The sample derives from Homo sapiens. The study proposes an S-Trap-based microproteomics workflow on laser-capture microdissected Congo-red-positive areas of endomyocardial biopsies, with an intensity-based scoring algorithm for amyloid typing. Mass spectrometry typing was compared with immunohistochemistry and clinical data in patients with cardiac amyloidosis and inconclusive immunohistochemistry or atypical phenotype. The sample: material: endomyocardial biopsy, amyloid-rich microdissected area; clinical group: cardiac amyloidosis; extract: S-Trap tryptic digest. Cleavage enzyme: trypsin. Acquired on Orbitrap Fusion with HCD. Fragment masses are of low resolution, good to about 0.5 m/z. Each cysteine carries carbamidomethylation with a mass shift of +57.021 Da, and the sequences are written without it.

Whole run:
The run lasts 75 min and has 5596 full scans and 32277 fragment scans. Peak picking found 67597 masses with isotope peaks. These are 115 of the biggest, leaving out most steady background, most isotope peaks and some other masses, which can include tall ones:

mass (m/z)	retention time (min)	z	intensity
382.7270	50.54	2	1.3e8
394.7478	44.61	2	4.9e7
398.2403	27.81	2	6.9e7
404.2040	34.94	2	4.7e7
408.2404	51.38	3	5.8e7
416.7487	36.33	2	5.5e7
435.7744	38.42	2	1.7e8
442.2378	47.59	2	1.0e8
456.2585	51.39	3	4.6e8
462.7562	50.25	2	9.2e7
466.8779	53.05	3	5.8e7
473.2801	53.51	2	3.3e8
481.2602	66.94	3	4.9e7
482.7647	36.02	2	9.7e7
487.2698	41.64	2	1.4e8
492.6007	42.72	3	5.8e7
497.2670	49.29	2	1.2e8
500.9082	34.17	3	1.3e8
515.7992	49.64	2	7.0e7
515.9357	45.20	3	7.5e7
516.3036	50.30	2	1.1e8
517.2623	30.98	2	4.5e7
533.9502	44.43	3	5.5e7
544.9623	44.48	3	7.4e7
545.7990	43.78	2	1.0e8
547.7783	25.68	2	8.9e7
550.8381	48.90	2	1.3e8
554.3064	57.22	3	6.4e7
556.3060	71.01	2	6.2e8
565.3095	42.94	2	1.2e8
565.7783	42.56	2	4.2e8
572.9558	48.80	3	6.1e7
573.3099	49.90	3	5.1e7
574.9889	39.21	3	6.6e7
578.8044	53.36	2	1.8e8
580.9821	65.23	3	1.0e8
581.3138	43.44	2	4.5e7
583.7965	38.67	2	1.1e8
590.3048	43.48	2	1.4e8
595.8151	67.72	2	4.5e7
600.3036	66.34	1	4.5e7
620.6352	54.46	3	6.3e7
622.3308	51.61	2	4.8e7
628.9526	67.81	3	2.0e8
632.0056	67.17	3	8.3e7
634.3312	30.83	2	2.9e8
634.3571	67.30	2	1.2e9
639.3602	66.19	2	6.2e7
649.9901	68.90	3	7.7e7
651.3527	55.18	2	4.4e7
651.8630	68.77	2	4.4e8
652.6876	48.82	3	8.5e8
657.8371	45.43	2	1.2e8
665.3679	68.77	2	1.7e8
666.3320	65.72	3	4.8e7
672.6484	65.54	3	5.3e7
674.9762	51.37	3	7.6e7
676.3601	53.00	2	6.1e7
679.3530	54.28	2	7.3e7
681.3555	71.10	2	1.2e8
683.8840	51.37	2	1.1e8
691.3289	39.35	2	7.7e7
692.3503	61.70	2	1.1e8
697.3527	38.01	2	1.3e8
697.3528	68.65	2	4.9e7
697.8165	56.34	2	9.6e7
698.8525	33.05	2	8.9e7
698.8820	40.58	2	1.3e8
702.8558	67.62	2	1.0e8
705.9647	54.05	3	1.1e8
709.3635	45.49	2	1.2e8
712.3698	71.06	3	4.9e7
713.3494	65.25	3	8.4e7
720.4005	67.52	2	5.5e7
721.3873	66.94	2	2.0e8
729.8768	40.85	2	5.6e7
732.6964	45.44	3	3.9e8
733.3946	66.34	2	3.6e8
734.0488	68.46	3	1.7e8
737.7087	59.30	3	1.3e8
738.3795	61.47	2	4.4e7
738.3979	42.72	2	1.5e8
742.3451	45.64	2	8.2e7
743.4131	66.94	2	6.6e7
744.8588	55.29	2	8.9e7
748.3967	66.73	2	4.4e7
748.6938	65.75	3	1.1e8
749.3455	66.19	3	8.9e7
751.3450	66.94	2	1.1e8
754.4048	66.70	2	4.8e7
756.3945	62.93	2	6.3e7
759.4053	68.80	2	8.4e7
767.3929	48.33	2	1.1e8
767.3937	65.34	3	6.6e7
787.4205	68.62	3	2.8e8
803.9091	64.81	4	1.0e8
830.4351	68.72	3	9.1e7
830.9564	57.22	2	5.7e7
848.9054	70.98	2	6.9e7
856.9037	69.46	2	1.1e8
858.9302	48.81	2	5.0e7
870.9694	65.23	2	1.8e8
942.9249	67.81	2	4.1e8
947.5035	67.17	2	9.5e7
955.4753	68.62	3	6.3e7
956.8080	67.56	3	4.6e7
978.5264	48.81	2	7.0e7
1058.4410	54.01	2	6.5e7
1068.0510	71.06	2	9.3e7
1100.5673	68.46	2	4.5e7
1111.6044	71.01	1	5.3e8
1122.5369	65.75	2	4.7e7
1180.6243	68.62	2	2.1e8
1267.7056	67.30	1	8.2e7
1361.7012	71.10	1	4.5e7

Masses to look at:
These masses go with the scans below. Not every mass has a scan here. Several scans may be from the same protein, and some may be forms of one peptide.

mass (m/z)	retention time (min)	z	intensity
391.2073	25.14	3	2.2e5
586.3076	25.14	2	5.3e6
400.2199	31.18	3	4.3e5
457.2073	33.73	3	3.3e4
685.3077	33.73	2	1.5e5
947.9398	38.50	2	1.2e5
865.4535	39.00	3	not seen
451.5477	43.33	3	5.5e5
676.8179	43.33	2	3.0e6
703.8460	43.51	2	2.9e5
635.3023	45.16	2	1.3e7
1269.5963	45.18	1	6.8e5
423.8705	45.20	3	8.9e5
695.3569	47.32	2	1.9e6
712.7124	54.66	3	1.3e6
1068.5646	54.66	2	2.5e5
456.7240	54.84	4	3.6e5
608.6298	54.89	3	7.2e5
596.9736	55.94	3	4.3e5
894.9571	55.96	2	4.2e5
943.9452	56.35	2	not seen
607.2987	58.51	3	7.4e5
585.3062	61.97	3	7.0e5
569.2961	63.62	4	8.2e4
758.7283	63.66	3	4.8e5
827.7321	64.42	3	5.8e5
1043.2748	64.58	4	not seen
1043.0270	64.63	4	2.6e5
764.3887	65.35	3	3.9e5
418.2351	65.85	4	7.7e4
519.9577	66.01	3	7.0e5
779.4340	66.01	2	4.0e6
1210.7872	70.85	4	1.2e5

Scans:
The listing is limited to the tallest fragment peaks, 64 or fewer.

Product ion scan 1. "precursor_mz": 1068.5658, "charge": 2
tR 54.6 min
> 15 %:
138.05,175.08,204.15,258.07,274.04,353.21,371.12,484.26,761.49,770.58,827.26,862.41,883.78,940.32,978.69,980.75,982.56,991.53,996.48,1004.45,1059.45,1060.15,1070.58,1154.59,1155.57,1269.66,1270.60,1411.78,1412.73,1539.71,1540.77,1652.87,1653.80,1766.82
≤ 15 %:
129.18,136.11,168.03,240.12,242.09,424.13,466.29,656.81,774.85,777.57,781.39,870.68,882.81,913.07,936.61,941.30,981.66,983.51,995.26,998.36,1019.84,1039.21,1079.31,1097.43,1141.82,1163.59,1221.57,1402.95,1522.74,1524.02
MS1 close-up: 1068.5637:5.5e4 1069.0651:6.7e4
Fragment matches: y1 (175.08) | y2 (274.04) | y8 (862.41) | y9 (991.53) | y10 (1154.59) | y11 (1269.66) | y12 (1411.78) | y13 (1539.71) | y13^2+ (770.58) | y14 (1652.87) | y15^2+ (883.78) | y16^2+ (940.32) | b2 (258.07) | b3 (371.12) | b4 (484.26) | b8 (982.56) | y13-17 (1522.74) | y13-18^2+ (761.49) | b2-18 (240.12) | b3-18 (353.21) | b4-18 (466.29) | parent-18^2+ (1059.45) | imm(Y) (136.11) | b8 isotope (983.51) | y10 isotope (1155.57) | y11 isotope (1270.60) | y12 isotope (1412.73) | y14 isotope (1653.80)
Sequences that fit: {"EQILLQK(me)DYESASLTEVR": 0.90}
From: Alpha-actinin-2 (ACTN2, P35609)

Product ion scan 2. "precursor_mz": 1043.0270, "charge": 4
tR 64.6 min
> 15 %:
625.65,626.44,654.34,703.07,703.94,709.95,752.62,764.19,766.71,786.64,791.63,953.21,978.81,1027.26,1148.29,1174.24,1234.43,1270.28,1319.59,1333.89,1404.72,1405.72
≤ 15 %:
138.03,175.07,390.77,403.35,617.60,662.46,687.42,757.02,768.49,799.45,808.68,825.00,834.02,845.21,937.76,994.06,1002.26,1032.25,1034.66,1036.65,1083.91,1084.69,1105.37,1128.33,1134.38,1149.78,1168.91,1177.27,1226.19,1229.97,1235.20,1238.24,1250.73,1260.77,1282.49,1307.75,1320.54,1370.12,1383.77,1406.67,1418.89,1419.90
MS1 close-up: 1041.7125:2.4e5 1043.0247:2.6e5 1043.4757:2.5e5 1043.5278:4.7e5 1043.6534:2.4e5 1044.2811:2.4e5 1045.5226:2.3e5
Fragment matches: y1 (175.07) | y7 (799.45) | y12 (1250.73) | y13 (1307.75) | y13^2+ (654.34) | y14 (1404.72) | y14^2+ (703.07) | y15^2+ (752.62) | y23^2+ (1174.24) | y24^2+ (1238.24) | y25^2+ (1319.59) | b7 (791.63) | b13 (1418.89) | b13^2+ (709.95) | b14^2+ (766.71) | b18^2+ (1027.26) | b19^2+ (1083.91) | b20^2+ (1148.29) | b22^2+ (1234.43) | b24^2+ (1333.89) | b23-18^2+ (1260.77) | b6 or y6 (662.46) | y14 isotope (1405.72) | b13 isotope (1419.90)
Sequences that fit: {"LQAVHLEGEKEIAIYQDDLEGDAQVPGPPTGVHASEISR": 0.90}
From: Myomesin-2 (MYOM2, P54296)

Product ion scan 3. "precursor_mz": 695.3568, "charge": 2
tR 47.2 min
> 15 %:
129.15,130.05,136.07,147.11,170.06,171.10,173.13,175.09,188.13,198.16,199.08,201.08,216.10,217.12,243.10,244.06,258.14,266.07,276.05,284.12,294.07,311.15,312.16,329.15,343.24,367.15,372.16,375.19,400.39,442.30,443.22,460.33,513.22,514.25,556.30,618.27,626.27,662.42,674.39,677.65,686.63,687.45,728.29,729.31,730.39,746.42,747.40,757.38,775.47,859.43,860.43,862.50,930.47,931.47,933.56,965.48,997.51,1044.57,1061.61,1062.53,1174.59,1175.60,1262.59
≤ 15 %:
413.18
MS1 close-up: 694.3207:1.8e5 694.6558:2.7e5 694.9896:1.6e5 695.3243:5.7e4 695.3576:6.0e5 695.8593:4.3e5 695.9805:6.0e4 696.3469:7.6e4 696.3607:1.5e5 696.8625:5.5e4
Fragment matches: y1 (147.11) | y2 (276.05) | y3 (375.19) | y5 (618.27) | y6 (746.42) | y7 (859.43) | y8 (930.47) | y9 (1061.61) | y10 (1174.59) | b2 (216.10) | b3 (329.15) | b4 (460.33) | y1-18 (129.15) | y6-18 (728.29) | y9-17 (1044.57) | b2-18 (198.16) | b3-18 (311.15) | b4-18 (442.30) | b4-17 (443.22) | b5-18 (513.22) | b5-17 (514.25) | b6-18 (626.27) | b9-18 (997.51) | a2 (188.13) | parent-18^2+ (686.63) | y6 isotope (747.40) | y7 isotope (860.43) | y8 isotope (931.47)
Sequences that fit: {"QSIMAIQNEVEK": 0.99}
From: Alpha-actinin-2 (ACTN2, P35609)

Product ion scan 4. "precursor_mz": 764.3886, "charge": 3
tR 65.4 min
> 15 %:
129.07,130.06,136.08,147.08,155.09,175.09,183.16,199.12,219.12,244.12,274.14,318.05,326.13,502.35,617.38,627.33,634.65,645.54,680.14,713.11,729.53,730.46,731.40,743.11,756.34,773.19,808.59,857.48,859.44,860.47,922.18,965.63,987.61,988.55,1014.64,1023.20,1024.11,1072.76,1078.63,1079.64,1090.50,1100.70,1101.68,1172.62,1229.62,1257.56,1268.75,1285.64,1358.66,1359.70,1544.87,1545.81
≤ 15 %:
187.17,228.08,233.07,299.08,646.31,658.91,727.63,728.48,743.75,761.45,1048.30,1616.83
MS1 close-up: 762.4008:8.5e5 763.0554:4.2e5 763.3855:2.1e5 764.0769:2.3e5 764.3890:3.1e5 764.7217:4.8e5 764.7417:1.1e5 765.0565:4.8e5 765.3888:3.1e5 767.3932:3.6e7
Fragment matches: y1 (175.09) | y2 (274.14) | y4 (502.35) | y5 (617.38) | y6 (730.46) | y7 (859.44) | y8 (987.61) | y9 (1100.70) | y10 (1229.62) | y11 (1358.66) | y11^2+ (680.14) | y12^2+ (729.53) | y13 (1544.87) | y13^2+ (773.19) | y14^2+ (808.59) | y16^2+ (922.18) | y17^2+ (965.63) | y18^2+ (1023.20) | y19^2+ (1072.76) | a2 (219.12) | y7 isotope (860.47) | y8 isotope (988.55) | y9 isotope (1101.68) | y11 isotope (1359.70) | y13 isotope (1545.81)
Sequences that fit: {"M(ox)VN(deam)SNLASVEELKEIDVEVR": 0.70, "M(ox)VNSN(deam)LASVEELKEIDVEVR": 0.20}
From: Pyruvate dehydrogenase E1 component subunit alpha, somatic form, mitochondrial (PDHA1, P08559)

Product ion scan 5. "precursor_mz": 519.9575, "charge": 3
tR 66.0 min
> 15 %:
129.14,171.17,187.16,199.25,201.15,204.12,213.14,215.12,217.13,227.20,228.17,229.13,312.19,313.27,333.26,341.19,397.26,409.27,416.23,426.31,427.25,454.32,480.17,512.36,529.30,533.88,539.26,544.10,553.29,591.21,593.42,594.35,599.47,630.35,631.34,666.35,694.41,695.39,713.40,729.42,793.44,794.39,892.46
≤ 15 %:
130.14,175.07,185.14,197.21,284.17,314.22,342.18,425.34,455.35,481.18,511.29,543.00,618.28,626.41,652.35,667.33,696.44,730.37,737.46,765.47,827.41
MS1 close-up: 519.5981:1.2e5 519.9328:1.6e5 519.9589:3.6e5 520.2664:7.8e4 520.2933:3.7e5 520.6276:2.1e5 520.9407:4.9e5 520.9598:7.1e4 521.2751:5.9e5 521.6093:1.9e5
Fragment matches: y2 (204.12) | y3 (333.26) | y4 (480.17) | y5 (593.42) | y6 (694.41) | y7 (793.44) | y7^2+ (397.26) | y8 (892.46) | b2 (227.20) | b3 (284.17) | b4 (341.19) | b5 (454.32) | b8 (765.47) | y1-18 (129.14) | y2-17 (187.16) | a2 (199.25) | b7 or y13^2+ (666.35) | b5 isotope (455.35) | y4 isotope (481.18) | y5 isotope (594.35) | y6 isotope (695.39) | y7 isotope (794.39)
Sequences that fit: {"LIGGLPDVVTIM(ox)EGK": 0.99}
From: Myomesin-2 (MYOM2, P54296)

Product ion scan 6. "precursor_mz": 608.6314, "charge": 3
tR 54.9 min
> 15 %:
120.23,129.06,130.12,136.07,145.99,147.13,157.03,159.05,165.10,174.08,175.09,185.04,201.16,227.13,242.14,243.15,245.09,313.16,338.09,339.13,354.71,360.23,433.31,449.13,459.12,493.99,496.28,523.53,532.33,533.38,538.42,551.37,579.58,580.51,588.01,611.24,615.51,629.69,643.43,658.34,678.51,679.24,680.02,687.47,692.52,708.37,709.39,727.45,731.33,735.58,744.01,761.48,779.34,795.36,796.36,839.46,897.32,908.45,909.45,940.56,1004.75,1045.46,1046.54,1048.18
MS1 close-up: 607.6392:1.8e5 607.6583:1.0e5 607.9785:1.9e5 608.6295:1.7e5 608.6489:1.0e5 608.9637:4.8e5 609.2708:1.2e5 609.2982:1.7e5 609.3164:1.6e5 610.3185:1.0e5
Fragment matches: y1 (175.09) | y4 (496.28) | y5 (611.24) | y6 (708.37) | y6^2+ (354.71) | y7 (795.36) | y8 (908.45) | y9 (1045.46) | y9^2+ (523.53) | y10^2+ (588.01) | y12^2+ (687.47) | b6 (779.34) | y1-18 (157.03) | b3-18 (433.31) | b2 or y2 (338.09) | y13^2+ or b13^2+ (744.01) | imm(Y) (136.07) | y6 isotope (709.39) | y7 isotope (796.36) | y8 isotope (909.45) | y9 isotope (1046.54)
Sequences that fit: {"FW(kyn)LQAEHLSPDASYR": 0.90}
From: Myomesin-2 (MYOM2, P54296)

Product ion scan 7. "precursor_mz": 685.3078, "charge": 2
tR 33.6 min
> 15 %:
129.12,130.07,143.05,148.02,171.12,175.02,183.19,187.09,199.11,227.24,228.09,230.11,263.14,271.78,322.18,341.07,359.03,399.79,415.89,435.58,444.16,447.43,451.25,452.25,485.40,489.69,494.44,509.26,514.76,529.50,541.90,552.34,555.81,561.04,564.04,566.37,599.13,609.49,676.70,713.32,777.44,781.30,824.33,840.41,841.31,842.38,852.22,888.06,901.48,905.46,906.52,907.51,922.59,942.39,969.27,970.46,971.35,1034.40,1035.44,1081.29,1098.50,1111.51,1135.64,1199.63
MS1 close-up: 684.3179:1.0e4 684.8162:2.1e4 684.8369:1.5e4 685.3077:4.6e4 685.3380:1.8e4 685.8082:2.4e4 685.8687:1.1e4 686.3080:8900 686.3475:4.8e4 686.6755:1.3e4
Fragment matches: y1 (175.02) | y2 (322.18) | y3 (451.25) | y4 (566.37) | y5 (713.32) | y7 (970.46) | y8 (1098.50) | y9 (1199.63) | b2 (171.12) | y6-17 (824.33) | b8-18 (901.48) | a2 (143.05) | y3 isotope (452.25) | y7 isotope (971.35)
Sequences that fit: {"GITQEQM(ox)N(deam)EFR": 0.98}
From: Alpha-actinin-2 (ACTN2, P35609)

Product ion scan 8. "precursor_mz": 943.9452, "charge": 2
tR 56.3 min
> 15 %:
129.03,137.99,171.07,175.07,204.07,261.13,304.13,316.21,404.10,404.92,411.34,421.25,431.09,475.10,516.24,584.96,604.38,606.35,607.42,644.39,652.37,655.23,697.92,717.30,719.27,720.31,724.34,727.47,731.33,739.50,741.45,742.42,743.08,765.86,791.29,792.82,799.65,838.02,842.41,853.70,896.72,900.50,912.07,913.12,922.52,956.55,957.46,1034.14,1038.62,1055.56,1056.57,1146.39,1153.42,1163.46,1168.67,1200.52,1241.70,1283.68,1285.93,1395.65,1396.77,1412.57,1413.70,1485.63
Fragment matches: y1 (175.07) | y2 (304.13) | y4 (516.24) | y5 (644.39) | y6 (741.45) | y7 (842.41) | y8 (956.55) | y9 (1055.56) | y10 (1168.67) | y10^2+ (584.96) | y11 (1283.68) | y12 (1412.57) | b3 (404.10) | b4 (475.10) | b5 (604.38) | b6 (719.27) | b10 (1146.39) | y6-17 (724.34) | y12-17 (1395.65) | a2 (261.13) | b3 isotope (404.92) | y8 isotope (957.46) | y9 isotope (1056.57) | y12-17 isotope (1396.77) | y12 isotope (1413.70)
Sequences that fit: {"(fo)-M(ox)LDAEDIVNTPKPDER": 0.80, "something unlisted": 0.20}
From: Alpha-actinin-2 (ACTN2, P35609), if the peptide is right

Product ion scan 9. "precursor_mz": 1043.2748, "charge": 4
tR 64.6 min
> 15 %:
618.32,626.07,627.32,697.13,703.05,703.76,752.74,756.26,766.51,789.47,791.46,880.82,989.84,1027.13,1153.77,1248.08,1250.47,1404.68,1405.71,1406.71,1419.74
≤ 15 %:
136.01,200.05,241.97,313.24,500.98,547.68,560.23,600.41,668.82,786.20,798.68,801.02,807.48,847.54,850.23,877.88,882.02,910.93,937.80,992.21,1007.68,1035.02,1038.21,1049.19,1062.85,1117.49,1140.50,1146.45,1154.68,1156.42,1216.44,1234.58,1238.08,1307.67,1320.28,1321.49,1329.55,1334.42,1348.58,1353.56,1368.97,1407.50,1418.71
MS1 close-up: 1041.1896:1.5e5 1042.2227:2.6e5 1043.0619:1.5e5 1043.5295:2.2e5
Fragment matches: y11 (1153.77) | y12 (1250.47) | y13 (1307.67) | y14 (1404.68) | y14^2+ (703.05) | y20^3+ (668.82) | y24^2+ (1238.08) | b2 (241.97) | b3 (313.24) | b7 (791.46) | b11 (1234.58) | b13 (1418.71) | b14^2+ (766.51) | b18^2+ (1027.13) | y12^2+ or y19^3+ (626.07) | imm(Y) (136.01) | y11 isotope (1154.68) | y14 isotope (1405.71)
Sequences that fit: {"LQAVHLEGEKEIAIYQDDLEGDAQVPGPPTGVHASEISR isolated at M+1": 0.70, "LQAVHLEGEKEIAIYQDDLEGDAQ(deam)VPGPPTGVHASEISR": 0.10, "LQAVHLEGEKEIAIYQ(deam)DDLEGDAQVPGPPTGVHASEISR": 0.10, "something unlisted": 0.10}
From: Myomesin-2 (MYOM2, P54296)

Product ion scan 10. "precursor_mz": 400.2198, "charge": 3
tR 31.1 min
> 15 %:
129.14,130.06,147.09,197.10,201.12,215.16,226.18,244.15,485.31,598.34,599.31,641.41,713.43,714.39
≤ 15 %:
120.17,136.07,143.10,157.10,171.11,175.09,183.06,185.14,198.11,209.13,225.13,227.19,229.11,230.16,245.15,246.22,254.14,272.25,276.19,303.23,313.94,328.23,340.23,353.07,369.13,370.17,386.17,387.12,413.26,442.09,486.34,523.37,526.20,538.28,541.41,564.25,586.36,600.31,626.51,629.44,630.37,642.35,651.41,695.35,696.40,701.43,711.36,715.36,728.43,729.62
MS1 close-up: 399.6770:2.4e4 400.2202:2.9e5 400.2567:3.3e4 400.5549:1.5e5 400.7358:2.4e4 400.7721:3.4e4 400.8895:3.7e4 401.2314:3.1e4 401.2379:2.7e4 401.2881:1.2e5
Fragment matches: y1 (175.09) | y2 (272.25) | y6 (728.43) | b7 (713.43) | a3 (229.11) | b7 isotope (714.39) | y6 isotope (729.62)
Sequences that fit: {"ANADVEIITPR": 0.95}
From: Phospholipid phosphatase-related protein type 4 (PLPPR4, Q7Z2D5)

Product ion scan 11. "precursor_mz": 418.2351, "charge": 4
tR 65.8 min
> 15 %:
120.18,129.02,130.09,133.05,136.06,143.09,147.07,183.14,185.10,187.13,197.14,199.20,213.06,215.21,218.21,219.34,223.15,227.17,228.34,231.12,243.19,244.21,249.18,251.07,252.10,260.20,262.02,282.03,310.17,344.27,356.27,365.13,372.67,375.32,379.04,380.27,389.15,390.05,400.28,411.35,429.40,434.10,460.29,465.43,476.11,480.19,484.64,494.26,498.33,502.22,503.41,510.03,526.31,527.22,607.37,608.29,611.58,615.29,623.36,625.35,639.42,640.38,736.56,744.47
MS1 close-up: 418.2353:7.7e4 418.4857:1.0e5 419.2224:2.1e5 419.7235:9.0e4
Fragment matches: y1 (147.07) | y2 (218.21) | y3 (365.13) | y3^2+ (183.14) | y4 (494.26) | y5 (607.37) | y6 (744.47) | y6^2+ (372.67) | y7^2+ (429.40) | b2 (227.17) | b3 (356.27) | a2 (199.20) | imm(F) (120.18) | y5 isotope (608.29)
Sequences that fit: {"LLETIDQLHLEFAK": 0.99}
From: Alpha-actinin-2 (ACTN2, P35609)

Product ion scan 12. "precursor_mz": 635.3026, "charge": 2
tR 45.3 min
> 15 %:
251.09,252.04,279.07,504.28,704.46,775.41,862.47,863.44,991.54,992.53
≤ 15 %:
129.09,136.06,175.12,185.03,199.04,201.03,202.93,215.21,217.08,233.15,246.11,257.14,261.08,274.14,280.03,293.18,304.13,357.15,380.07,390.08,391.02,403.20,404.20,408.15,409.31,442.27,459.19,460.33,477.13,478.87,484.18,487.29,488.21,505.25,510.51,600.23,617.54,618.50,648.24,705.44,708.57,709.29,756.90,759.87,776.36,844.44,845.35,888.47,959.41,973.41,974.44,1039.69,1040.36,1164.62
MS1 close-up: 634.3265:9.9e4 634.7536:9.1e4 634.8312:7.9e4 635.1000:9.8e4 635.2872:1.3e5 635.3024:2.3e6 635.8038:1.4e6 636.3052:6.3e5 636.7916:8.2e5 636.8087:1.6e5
Relative to scan 1, this peptide measures about 866.53 Da lighter. Shared peaks include scan 1's y1, y2, y8 and y9. Shifted by that mass: that scan's y11 to 403.20 (y3 here).
Fragment matches: y1 (175.12) | y2 (274.14) | y3 (403.20) | y4 (504.28) | y5 (617.54) | y6 (704.46) | y7 (775.41) | y8 (862.47) | y9 (991.54) | b2 (279.07) | b3 (408.15) | y2-17 (257.14) | y8-18 (844.44) | y9-18 (973.41) | b2-18 (261.08) | b3-18 (390.08) | b4-18 (477.13) | a2 (251.09) | a3 (380.07) | imm(Y) (136.06) | y4 isotope (505.25) | y5 isotope (618.50) | y6 isotope (705.44) | y7 isotope (776.36) | y8 isotope (863.44) | y9 isotope (992.53)
Sequences that fit: {"DYESASLTEVR": 0.99}
From: Alpha-actinin-2 (ACTN2, P35609)

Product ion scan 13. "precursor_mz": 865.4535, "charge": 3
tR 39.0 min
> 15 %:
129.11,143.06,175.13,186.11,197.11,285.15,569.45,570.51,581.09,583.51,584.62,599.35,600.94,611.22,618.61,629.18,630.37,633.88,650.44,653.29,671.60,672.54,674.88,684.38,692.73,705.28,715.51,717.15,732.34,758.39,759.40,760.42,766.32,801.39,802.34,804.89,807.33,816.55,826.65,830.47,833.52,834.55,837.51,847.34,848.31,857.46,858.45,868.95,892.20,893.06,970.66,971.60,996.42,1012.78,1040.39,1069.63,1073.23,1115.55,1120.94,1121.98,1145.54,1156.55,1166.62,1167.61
Fragment matches: y7 (758.39) | y8 (857.46) | y9 (970.66) | y10 (1069.63) | y11 (1166.62) | y17^2+ (892.20) | b3 (285.15) | b8 (684.38) | b11 (996.42) | b14^2+ (650.44) | b23^2+ (1145.54) | y1-18 (129.11) | a2 (143.06) | y7 isotope (759.40) | y9 isotope (971.60) | y11 isotope (1167.61)
Sequences that fit: {"AVNAN(deam)GVGKPSDTSEPVLVEARPGTK": 0.70, "something unlisted": 0.30}
From: Myomesin-2 (MYOM2, P54296), if the peptide is right

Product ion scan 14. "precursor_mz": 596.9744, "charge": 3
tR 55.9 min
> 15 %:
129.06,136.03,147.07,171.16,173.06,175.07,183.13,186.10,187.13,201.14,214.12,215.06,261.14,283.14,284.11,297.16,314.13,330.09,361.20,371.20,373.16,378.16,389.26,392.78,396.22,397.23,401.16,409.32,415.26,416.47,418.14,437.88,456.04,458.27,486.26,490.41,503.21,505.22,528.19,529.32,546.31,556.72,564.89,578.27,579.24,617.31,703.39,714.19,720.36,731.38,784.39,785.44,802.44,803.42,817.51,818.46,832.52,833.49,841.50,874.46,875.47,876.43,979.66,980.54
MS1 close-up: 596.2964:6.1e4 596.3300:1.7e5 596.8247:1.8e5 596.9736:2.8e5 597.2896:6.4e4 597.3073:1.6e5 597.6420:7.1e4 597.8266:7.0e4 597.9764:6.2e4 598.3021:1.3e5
Fragment matches: y1 (147.07) | y2 (261.14) | y3 (389.26) | y5 (720.36) | y6 (817.51) | y6^2+ (409.32) | y7 (874.46) | y7^2+ (437.88) | b4 (418.14) | b5 (546.31) | b6 (617.31) | b7 (731.38) | b8 (802.44) | b9^2+ (458.27) | y1-18 (129.06) | y3-18 (371.20) | b5-17 (529.32) | b8-18 (784.39) | b8-18^2+ (392.78) | y5-17 or a7 (703.39) | y6 isotope (818.46) | y7 isotope (875.47)
Sequences that fit: {"QFAAQANAIGPW(diox)IQNK": 0.85, "something unlisted": 0.15}
From: Alpha-actinin-2 (ACTN2, P35609)

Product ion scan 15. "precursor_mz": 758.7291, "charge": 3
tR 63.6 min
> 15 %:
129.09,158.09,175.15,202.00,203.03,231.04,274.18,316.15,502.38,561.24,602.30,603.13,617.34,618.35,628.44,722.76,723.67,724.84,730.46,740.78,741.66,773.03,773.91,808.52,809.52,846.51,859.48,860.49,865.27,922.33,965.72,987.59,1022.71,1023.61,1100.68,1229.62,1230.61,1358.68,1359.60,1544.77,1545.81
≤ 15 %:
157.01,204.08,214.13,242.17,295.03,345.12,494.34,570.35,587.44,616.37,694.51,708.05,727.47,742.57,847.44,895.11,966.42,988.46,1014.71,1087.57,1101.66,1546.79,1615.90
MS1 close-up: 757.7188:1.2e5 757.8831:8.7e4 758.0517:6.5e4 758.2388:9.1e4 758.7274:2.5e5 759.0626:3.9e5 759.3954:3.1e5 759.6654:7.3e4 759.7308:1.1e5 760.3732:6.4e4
Fragment matches: y1 (175.15) | y2 (274.18) | y4 (502.38) | y5 (617.34) | y6 (730.46) | y7 (859.48) | y8 (987.59) | y8^2+ (494.34) | y9 (1100.68) | y10 (1229.62) | y11 (1358.68) | y14 (1615.90) | y14^2+ (808.52) | y15^2+ (865.27) | y16^2+ (922.33) | y17^2+ (965.72) | y18^2+ (1022.71) | b2 (231.04) | b3 (345.12) | y1-17 (158.09) | a2 (203.03) | y13^2+ or b14^2+ (773.03) | b14 or y13 (1544.77) | y8 isotope (988.46) | y9 isotope (1101.66) | y10 isotope (1230.61) | y11 isotope (1359.60)
Sequences that fit: {"MVNSNLASVEELKEIDVEVR": 0.99}
From: Pyruvate dehydrogenase E1 component subunit alpha, somatic form, mitochondrial (PDHA1, P08559)

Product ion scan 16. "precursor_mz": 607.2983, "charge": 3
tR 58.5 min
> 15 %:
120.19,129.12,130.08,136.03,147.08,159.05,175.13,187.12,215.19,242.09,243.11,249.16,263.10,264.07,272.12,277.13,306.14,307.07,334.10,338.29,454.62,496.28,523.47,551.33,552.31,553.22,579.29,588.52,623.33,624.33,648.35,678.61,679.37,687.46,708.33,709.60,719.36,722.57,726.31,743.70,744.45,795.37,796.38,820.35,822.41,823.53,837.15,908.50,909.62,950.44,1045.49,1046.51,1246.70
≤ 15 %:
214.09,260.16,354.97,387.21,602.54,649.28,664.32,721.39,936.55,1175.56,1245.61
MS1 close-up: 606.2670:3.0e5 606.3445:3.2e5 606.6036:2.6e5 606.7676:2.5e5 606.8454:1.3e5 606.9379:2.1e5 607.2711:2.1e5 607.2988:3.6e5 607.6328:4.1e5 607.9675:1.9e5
Relative to scan 6, this peptide measures about 4.00 Da lighter. The peaks in common include that scan's y4, y6, y6^2+, y7, y8, y9, y9^2+ and y12^2+.
Fragment matches: y1 (175.13) | y2 (338.29) | y4 (496.28) | y6 (708.33) | y6^2+ (354.97) | y7 (795.37) | y8 (908.50) | y8^2+ (454.62) | y9 (1045.49) | y9^2+ (523.47) | y11 (1245.61) | y11^2+ (623.33) | y12^2+ (687.46) | y13^2+ (743.70) | y14^2+ (837.15) | b2 (334.10) | b14^2+ (823.53) | a2 (306.14) | imm(Y) (136.03) | imm(W) (159.05) | y7 isotope (796.38) | y8 isotope (909.62)
Sequences that fit: {"FWLQAEHLSPDASYR": 0.99}
From: Myomesin-2 (MYOM2, P54296)

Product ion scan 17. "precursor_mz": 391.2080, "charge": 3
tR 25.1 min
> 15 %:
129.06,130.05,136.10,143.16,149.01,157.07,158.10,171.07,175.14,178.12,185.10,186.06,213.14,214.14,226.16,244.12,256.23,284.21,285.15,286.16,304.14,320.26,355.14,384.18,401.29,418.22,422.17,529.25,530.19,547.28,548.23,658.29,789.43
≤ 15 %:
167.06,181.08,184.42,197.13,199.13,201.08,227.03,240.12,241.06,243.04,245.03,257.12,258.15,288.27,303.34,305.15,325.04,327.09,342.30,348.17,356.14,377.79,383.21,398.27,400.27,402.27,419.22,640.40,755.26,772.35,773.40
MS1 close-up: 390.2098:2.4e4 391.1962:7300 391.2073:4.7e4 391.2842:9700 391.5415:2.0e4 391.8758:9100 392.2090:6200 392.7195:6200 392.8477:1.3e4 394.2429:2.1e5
Fragment matches: y1 (175.14) | y2 (304.14) | y3 (418.22) | y4 (547.28) | y6 (789.43) | b2 (213.14) | b3 (284.21) | b4 (383.21) | b7^2+ (377.79) | y4-18 (529.25) | a2 (185.10) | a3 (256.23) | y3 isotope (419.22)
Sequences that fit: {"VLAVNQENER": 0.99}
From: Alpha-actinin-2 (ACTN2, P35609)

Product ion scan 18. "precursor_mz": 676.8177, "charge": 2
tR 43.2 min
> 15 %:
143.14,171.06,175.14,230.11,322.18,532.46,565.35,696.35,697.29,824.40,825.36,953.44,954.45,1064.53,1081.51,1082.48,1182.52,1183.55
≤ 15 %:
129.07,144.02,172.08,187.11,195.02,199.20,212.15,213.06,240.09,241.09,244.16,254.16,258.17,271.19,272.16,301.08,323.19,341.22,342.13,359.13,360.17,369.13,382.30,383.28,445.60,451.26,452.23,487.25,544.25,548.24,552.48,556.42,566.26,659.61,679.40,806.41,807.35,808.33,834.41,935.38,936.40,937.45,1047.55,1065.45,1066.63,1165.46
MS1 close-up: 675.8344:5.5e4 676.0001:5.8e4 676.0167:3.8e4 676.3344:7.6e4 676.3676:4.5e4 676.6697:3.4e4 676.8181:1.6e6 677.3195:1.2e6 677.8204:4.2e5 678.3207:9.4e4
Against scan 7, the neutral mass is about 16.98 Da lighter. The peaks in common include scan 7's b2, y1, y2 and y3. Moved by the same mass: scan 7's y5 to 696.35, y7 to 953.44, y8 to 1081.51, y9 to 1182.52.
Fragment matches: y1 (175.14) | y2 (322.18) | y3 (451.26) | y4 (565.35) | y5 (696.35) | y6 (824.40) | y7 (953.44) | y8 (1081.51) | y9 (1182.52) | b2 (171.06) | b3 (272.16) | y4-17 (548.24) | y5-17 (679.40) | y6-18 (806.41) | y6-17 (807.35) | y7-18 (935.38) | y8-17 (1064.53) | y8-18^2+ (532.46) | y9-17 (1165.46) | b3-18 (254.16) | b4-18 (382.30) | b4-17 (383.28) | a2 (143.14) | a3 (244.16) | y3 isotope (452.23) | y4 isotope (566.26) | y5 isotope (697.29) | y6-17 isotope (808.33) | y6 isotope (825.36) | y7 isotope (954.45) | y8-17 isotope (1065.45) | y8 isotope (1082.48)
Sequences that fit: {"GITQEQMNEFR": 0.99}
From: Alpha-actinin-2 (ACTN2, P35609)

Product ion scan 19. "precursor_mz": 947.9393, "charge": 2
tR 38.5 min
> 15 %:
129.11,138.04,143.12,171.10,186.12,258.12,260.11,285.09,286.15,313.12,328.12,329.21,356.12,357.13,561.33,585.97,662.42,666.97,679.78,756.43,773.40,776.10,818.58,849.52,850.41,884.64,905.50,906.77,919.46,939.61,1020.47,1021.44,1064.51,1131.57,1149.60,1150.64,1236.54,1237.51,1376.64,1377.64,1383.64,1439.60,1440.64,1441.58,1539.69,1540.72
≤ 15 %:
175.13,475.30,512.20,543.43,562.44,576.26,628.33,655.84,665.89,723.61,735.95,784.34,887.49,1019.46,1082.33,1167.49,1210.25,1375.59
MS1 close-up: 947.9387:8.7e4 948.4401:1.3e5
Fragment matches: y2 (260.11) | y5 (561.33) | y8 (905.50) | y9 (1020.47) | y10 (1149.60) | y11 (1236.54) | y12 (1383.64) | y13 (1440.64) | y14 (1539.69) | b2 (171.10) | b3 (285.09) | b4 (356.12) | b6 (512.20) | y1-18 (129.11) | y8-18 (887.49) | a2 (143.12) | a4 (328.12) | b4 isotope (357.13) | y5 isotope (562.44) | y9 isotope (1021.44) | y11 isotope (1237.51) | y13 isotope (1441.58) | y14 isotope (1540.72)
Sequences that fit: {"AVNAVGM(ox)SEN(deam)SQESDVIK": 0.95}
From: Myomesin-2 (MYOM2, P54296)

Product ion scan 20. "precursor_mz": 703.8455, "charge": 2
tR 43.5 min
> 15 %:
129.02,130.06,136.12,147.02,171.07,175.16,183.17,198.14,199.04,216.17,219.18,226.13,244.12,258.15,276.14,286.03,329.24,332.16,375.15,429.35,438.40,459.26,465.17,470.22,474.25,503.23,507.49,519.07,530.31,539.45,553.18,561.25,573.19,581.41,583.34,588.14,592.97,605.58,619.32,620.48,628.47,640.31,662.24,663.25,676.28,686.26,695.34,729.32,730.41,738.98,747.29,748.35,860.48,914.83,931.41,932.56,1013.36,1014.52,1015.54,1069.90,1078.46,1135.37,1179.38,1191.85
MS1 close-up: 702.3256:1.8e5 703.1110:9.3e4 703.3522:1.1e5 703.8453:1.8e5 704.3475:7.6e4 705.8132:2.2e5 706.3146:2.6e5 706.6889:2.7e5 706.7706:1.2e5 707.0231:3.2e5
Relative to scan 3, this peptide measures about 16.98 Da heavier. Shared peaks include that scan's b2, b3, y1, y2 and y3. Shifted by that mass: scan 3's y9 to 1078.46.
Fragment matches: y1 (147.02) | y2 (276.14) | y3 (375.15) | y5 (619.32) | y6 (747.29) | y7 (860.48) | y8 (931.41) | y9 (1078.46) | b2 (216.17) | b3 (329.24) | y8 isotope (932.56)
Sequences that fit: {"QSIM(ox)AIQN(deam)EVEK": 0.95}
From: Alpha-actinin-2 (ACTN2, P35609)

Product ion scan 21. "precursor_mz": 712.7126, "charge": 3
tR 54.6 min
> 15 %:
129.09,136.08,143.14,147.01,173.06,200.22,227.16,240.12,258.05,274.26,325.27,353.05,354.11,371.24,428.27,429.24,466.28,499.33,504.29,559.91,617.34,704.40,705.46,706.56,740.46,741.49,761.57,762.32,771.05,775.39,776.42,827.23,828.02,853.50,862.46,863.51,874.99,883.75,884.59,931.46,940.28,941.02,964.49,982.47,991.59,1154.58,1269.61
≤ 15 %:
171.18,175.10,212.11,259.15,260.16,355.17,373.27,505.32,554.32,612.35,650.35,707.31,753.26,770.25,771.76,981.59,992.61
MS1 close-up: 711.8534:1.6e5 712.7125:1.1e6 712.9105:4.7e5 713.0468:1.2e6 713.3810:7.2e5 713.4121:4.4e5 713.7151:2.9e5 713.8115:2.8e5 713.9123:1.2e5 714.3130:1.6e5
Fragment matches: no ion series assigned
Sequences that fit: unidentified

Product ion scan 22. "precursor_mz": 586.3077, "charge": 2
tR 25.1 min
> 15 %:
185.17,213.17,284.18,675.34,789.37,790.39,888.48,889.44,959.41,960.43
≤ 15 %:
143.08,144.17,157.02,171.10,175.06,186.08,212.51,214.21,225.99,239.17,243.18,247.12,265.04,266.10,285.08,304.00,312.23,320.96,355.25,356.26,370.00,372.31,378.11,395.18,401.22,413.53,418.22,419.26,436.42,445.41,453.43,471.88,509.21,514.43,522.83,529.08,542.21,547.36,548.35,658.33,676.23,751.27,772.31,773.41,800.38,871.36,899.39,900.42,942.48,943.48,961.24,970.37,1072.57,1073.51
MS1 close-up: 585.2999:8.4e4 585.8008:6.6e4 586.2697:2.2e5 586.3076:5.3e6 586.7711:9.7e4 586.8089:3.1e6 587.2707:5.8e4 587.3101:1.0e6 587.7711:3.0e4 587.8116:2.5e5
The same neutral mass as scan 17, at another charge and at about the same time. Shared peaks include scan 17's b2, b3, y1, y3, y4 and y6.
Fragment matches: y1 (175.06) | y3 (418.22) | y4 (547.36) | y5 (675.34) | y6 (789.37) | y6^2+ (395.18) | y7 (888.48) | y8 (959.41) | y9 (1072.57) | b2 (213.17) | b3 (284.18) | y5-17 (658.33) | y6-17 (772.31) | y7-17 (871.36) | y8-17 (942.48) | a2 (185.17) | a4 (355.25) | y3 isotope (419.26) | y4 isotope (548.35) | y5 isotope (676.23) | y6-17 isotope (773.41) | y6 isotope (790.39) | y7 isotope (889.44) | y8-17 isotope (943.48) | y8 isotope (960.43)
Sequences that fit: {"VLAVNQENER": 0.99}
From: Alpha-actinin-2 (ACTN2, P35609)

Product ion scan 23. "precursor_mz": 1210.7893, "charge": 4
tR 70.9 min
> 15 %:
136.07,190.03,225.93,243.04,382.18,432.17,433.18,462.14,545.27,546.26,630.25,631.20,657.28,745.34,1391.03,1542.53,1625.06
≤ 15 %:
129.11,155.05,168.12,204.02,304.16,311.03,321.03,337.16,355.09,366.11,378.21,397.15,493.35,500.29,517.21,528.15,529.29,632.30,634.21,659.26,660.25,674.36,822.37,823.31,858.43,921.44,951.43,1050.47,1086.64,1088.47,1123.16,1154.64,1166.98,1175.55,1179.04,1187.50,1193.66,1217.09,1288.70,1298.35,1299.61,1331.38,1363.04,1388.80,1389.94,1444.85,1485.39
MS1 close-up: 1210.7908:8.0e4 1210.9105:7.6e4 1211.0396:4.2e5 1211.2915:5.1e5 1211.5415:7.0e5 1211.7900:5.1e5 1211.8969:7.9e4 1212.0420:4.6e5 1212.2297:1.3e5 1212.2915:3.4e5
Fragment matches: y3 (462.14) | y5 (630.25) | y6 (745.34) | y7 (858.43) | y17^2+ (1086.64) | y20^2+ (1298.35) | y21^2+ (1363.04) | y24^2+ (1542.53) | b1 (190.03) | b2 (304.16) | b3 (432.17) | b4 (545.27) | b5 (674.36) | y1-18 (129.11) | b5-17 (657.28) | a4 (517.21) | b4-17 or b9^2+ (528.15) | y33^3+ or b22-18^2+ (1389.94) | imm(Y) (136.07) | b3 isotope (433.18) | y5 isotope (631.20)
Sequences that fit: {"(ac)-M(ox)NQIEPGVQYNYVYDEDEYM(ox)IQEEEWDRDLLLDPAWEK": 0.90}
From: Alpha-actinin-2 (ACTN2, P35609)

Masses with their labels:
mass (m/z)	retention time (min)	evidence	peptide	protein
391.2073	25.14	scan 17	VLAVNQENER	ACTN2
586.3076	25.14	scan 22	VLAVNQENER	ACTN2
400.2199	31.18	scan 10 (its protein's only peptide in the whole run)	ANADVEIITPR	PLPPR4 (rests on one peptide)
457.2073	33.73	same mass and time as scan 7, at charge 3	GITQEQM(ox)N(deam)EFR	ACTN2
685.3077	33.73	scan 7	GITQEQM(ox)N(deam)EFR	ACTN2
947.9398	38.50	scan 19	AVNAVGM(ox)SEN(deam)SQESDVIK	MYOM2
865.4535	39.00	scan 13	AVNAN(deam)GVGKPSDTSEPVLVEARPGTK (uncertain)	MYOM2, if the peptide is right
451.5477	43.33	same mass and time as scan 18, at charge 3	GITQEQMNEFR	ACTN2
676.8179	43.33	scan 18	GITQEQMNEFR	ACTN2
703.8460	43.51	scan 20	QSIM(ox)AIQN(deam)EVEK	ACTN2
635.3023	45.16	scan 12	DYESASLTEVR	ACTN2
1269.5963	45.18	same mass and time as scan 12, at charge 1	DYESASLTEVR	ACTN2
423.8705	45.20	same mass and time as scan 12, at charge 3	DYESASLTEVR	ACTN2
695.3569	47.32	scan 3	QSIMAIQNEVEK	ACTN2
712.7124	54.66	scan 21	unknown	-
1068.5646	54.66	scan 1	EQILLQK(me)DYESASLTEVR	ACTN2
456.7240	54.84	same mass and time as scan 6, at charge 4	FW(kyn)LQAEHLSPDASYR	MYOM2
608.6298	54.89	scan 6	FW(kyn)LQAEHLSPDASYR	MYOM2
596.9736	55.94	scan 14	QFAAQANAIGPW(diox)IQNK	ACTN2
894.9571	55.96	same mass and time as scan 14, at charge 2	QFAAQANAIGPW(diox)IQNK	ACTN2
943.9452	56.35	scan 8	(fo)-M(ox)LDAEDIVNTPKPDER (uncertain)	ACTN2, if the peptide is right
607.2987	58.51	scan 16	FWLQAEHLSPDASYR	MYOM2
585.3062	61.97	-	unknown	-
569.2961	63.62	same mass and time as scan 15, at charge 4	MVNSNLASVEELKEIDVEVR	PDHA1
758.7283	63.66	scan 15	MVNSNLASVEELKEIDVEVR	PDHA1
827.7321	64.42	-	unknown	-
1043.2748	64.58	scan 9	LQAVHLEGEKEIAIYQDDLEGDAQVPGPPTGVHASEISR isolated at M+1 (modification uncertain)	MYOM2
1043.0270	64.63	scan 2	LQAVHLEGEKEIAIYQDDLEGDAQVPGPPTGVHASEISR	MYOM2
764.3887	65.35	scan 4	M(ox)VN(deam)SNLASVEELKEIDVEVR (site uncertain)	PDHA1
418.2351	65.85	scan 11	LLETIDQLHLEFAK	ACTN2
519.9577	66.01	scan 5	LIGGLPDVVTIM(ox)EGK	MYOM2
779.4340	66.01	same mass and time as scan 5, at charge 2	LIGGLPDVVTIM(ox)EGK	MYOM2
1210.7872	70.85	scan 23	(ac)-M(ox)NQIEPGVQYNYVYDEDEYM(ox)IQEEEWDRDLLLDPAWEK	ACTN2

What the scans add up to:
- Scans 1, 3, 7, 11, 12, 14, 17, 18, 20, 22 and 23: 8 peptides of Alpha-actinin-2 (ACTN2, P35609). These scans cover residues 1-38, 272-281, 421-438, 510-523, 573-584, 641-656 and 749-759 of its 894 residues. Scan 8 may belong here too.
- Scans 2, 5, 6, 9, 16 and 19: 4 peptides of Myomesin-2 (MYOM2, P54296). These scans cover residues 486-524, 686-703, 1034-1048 and 1346-1360 of its 1465 residues. Scan 13 may belong here too.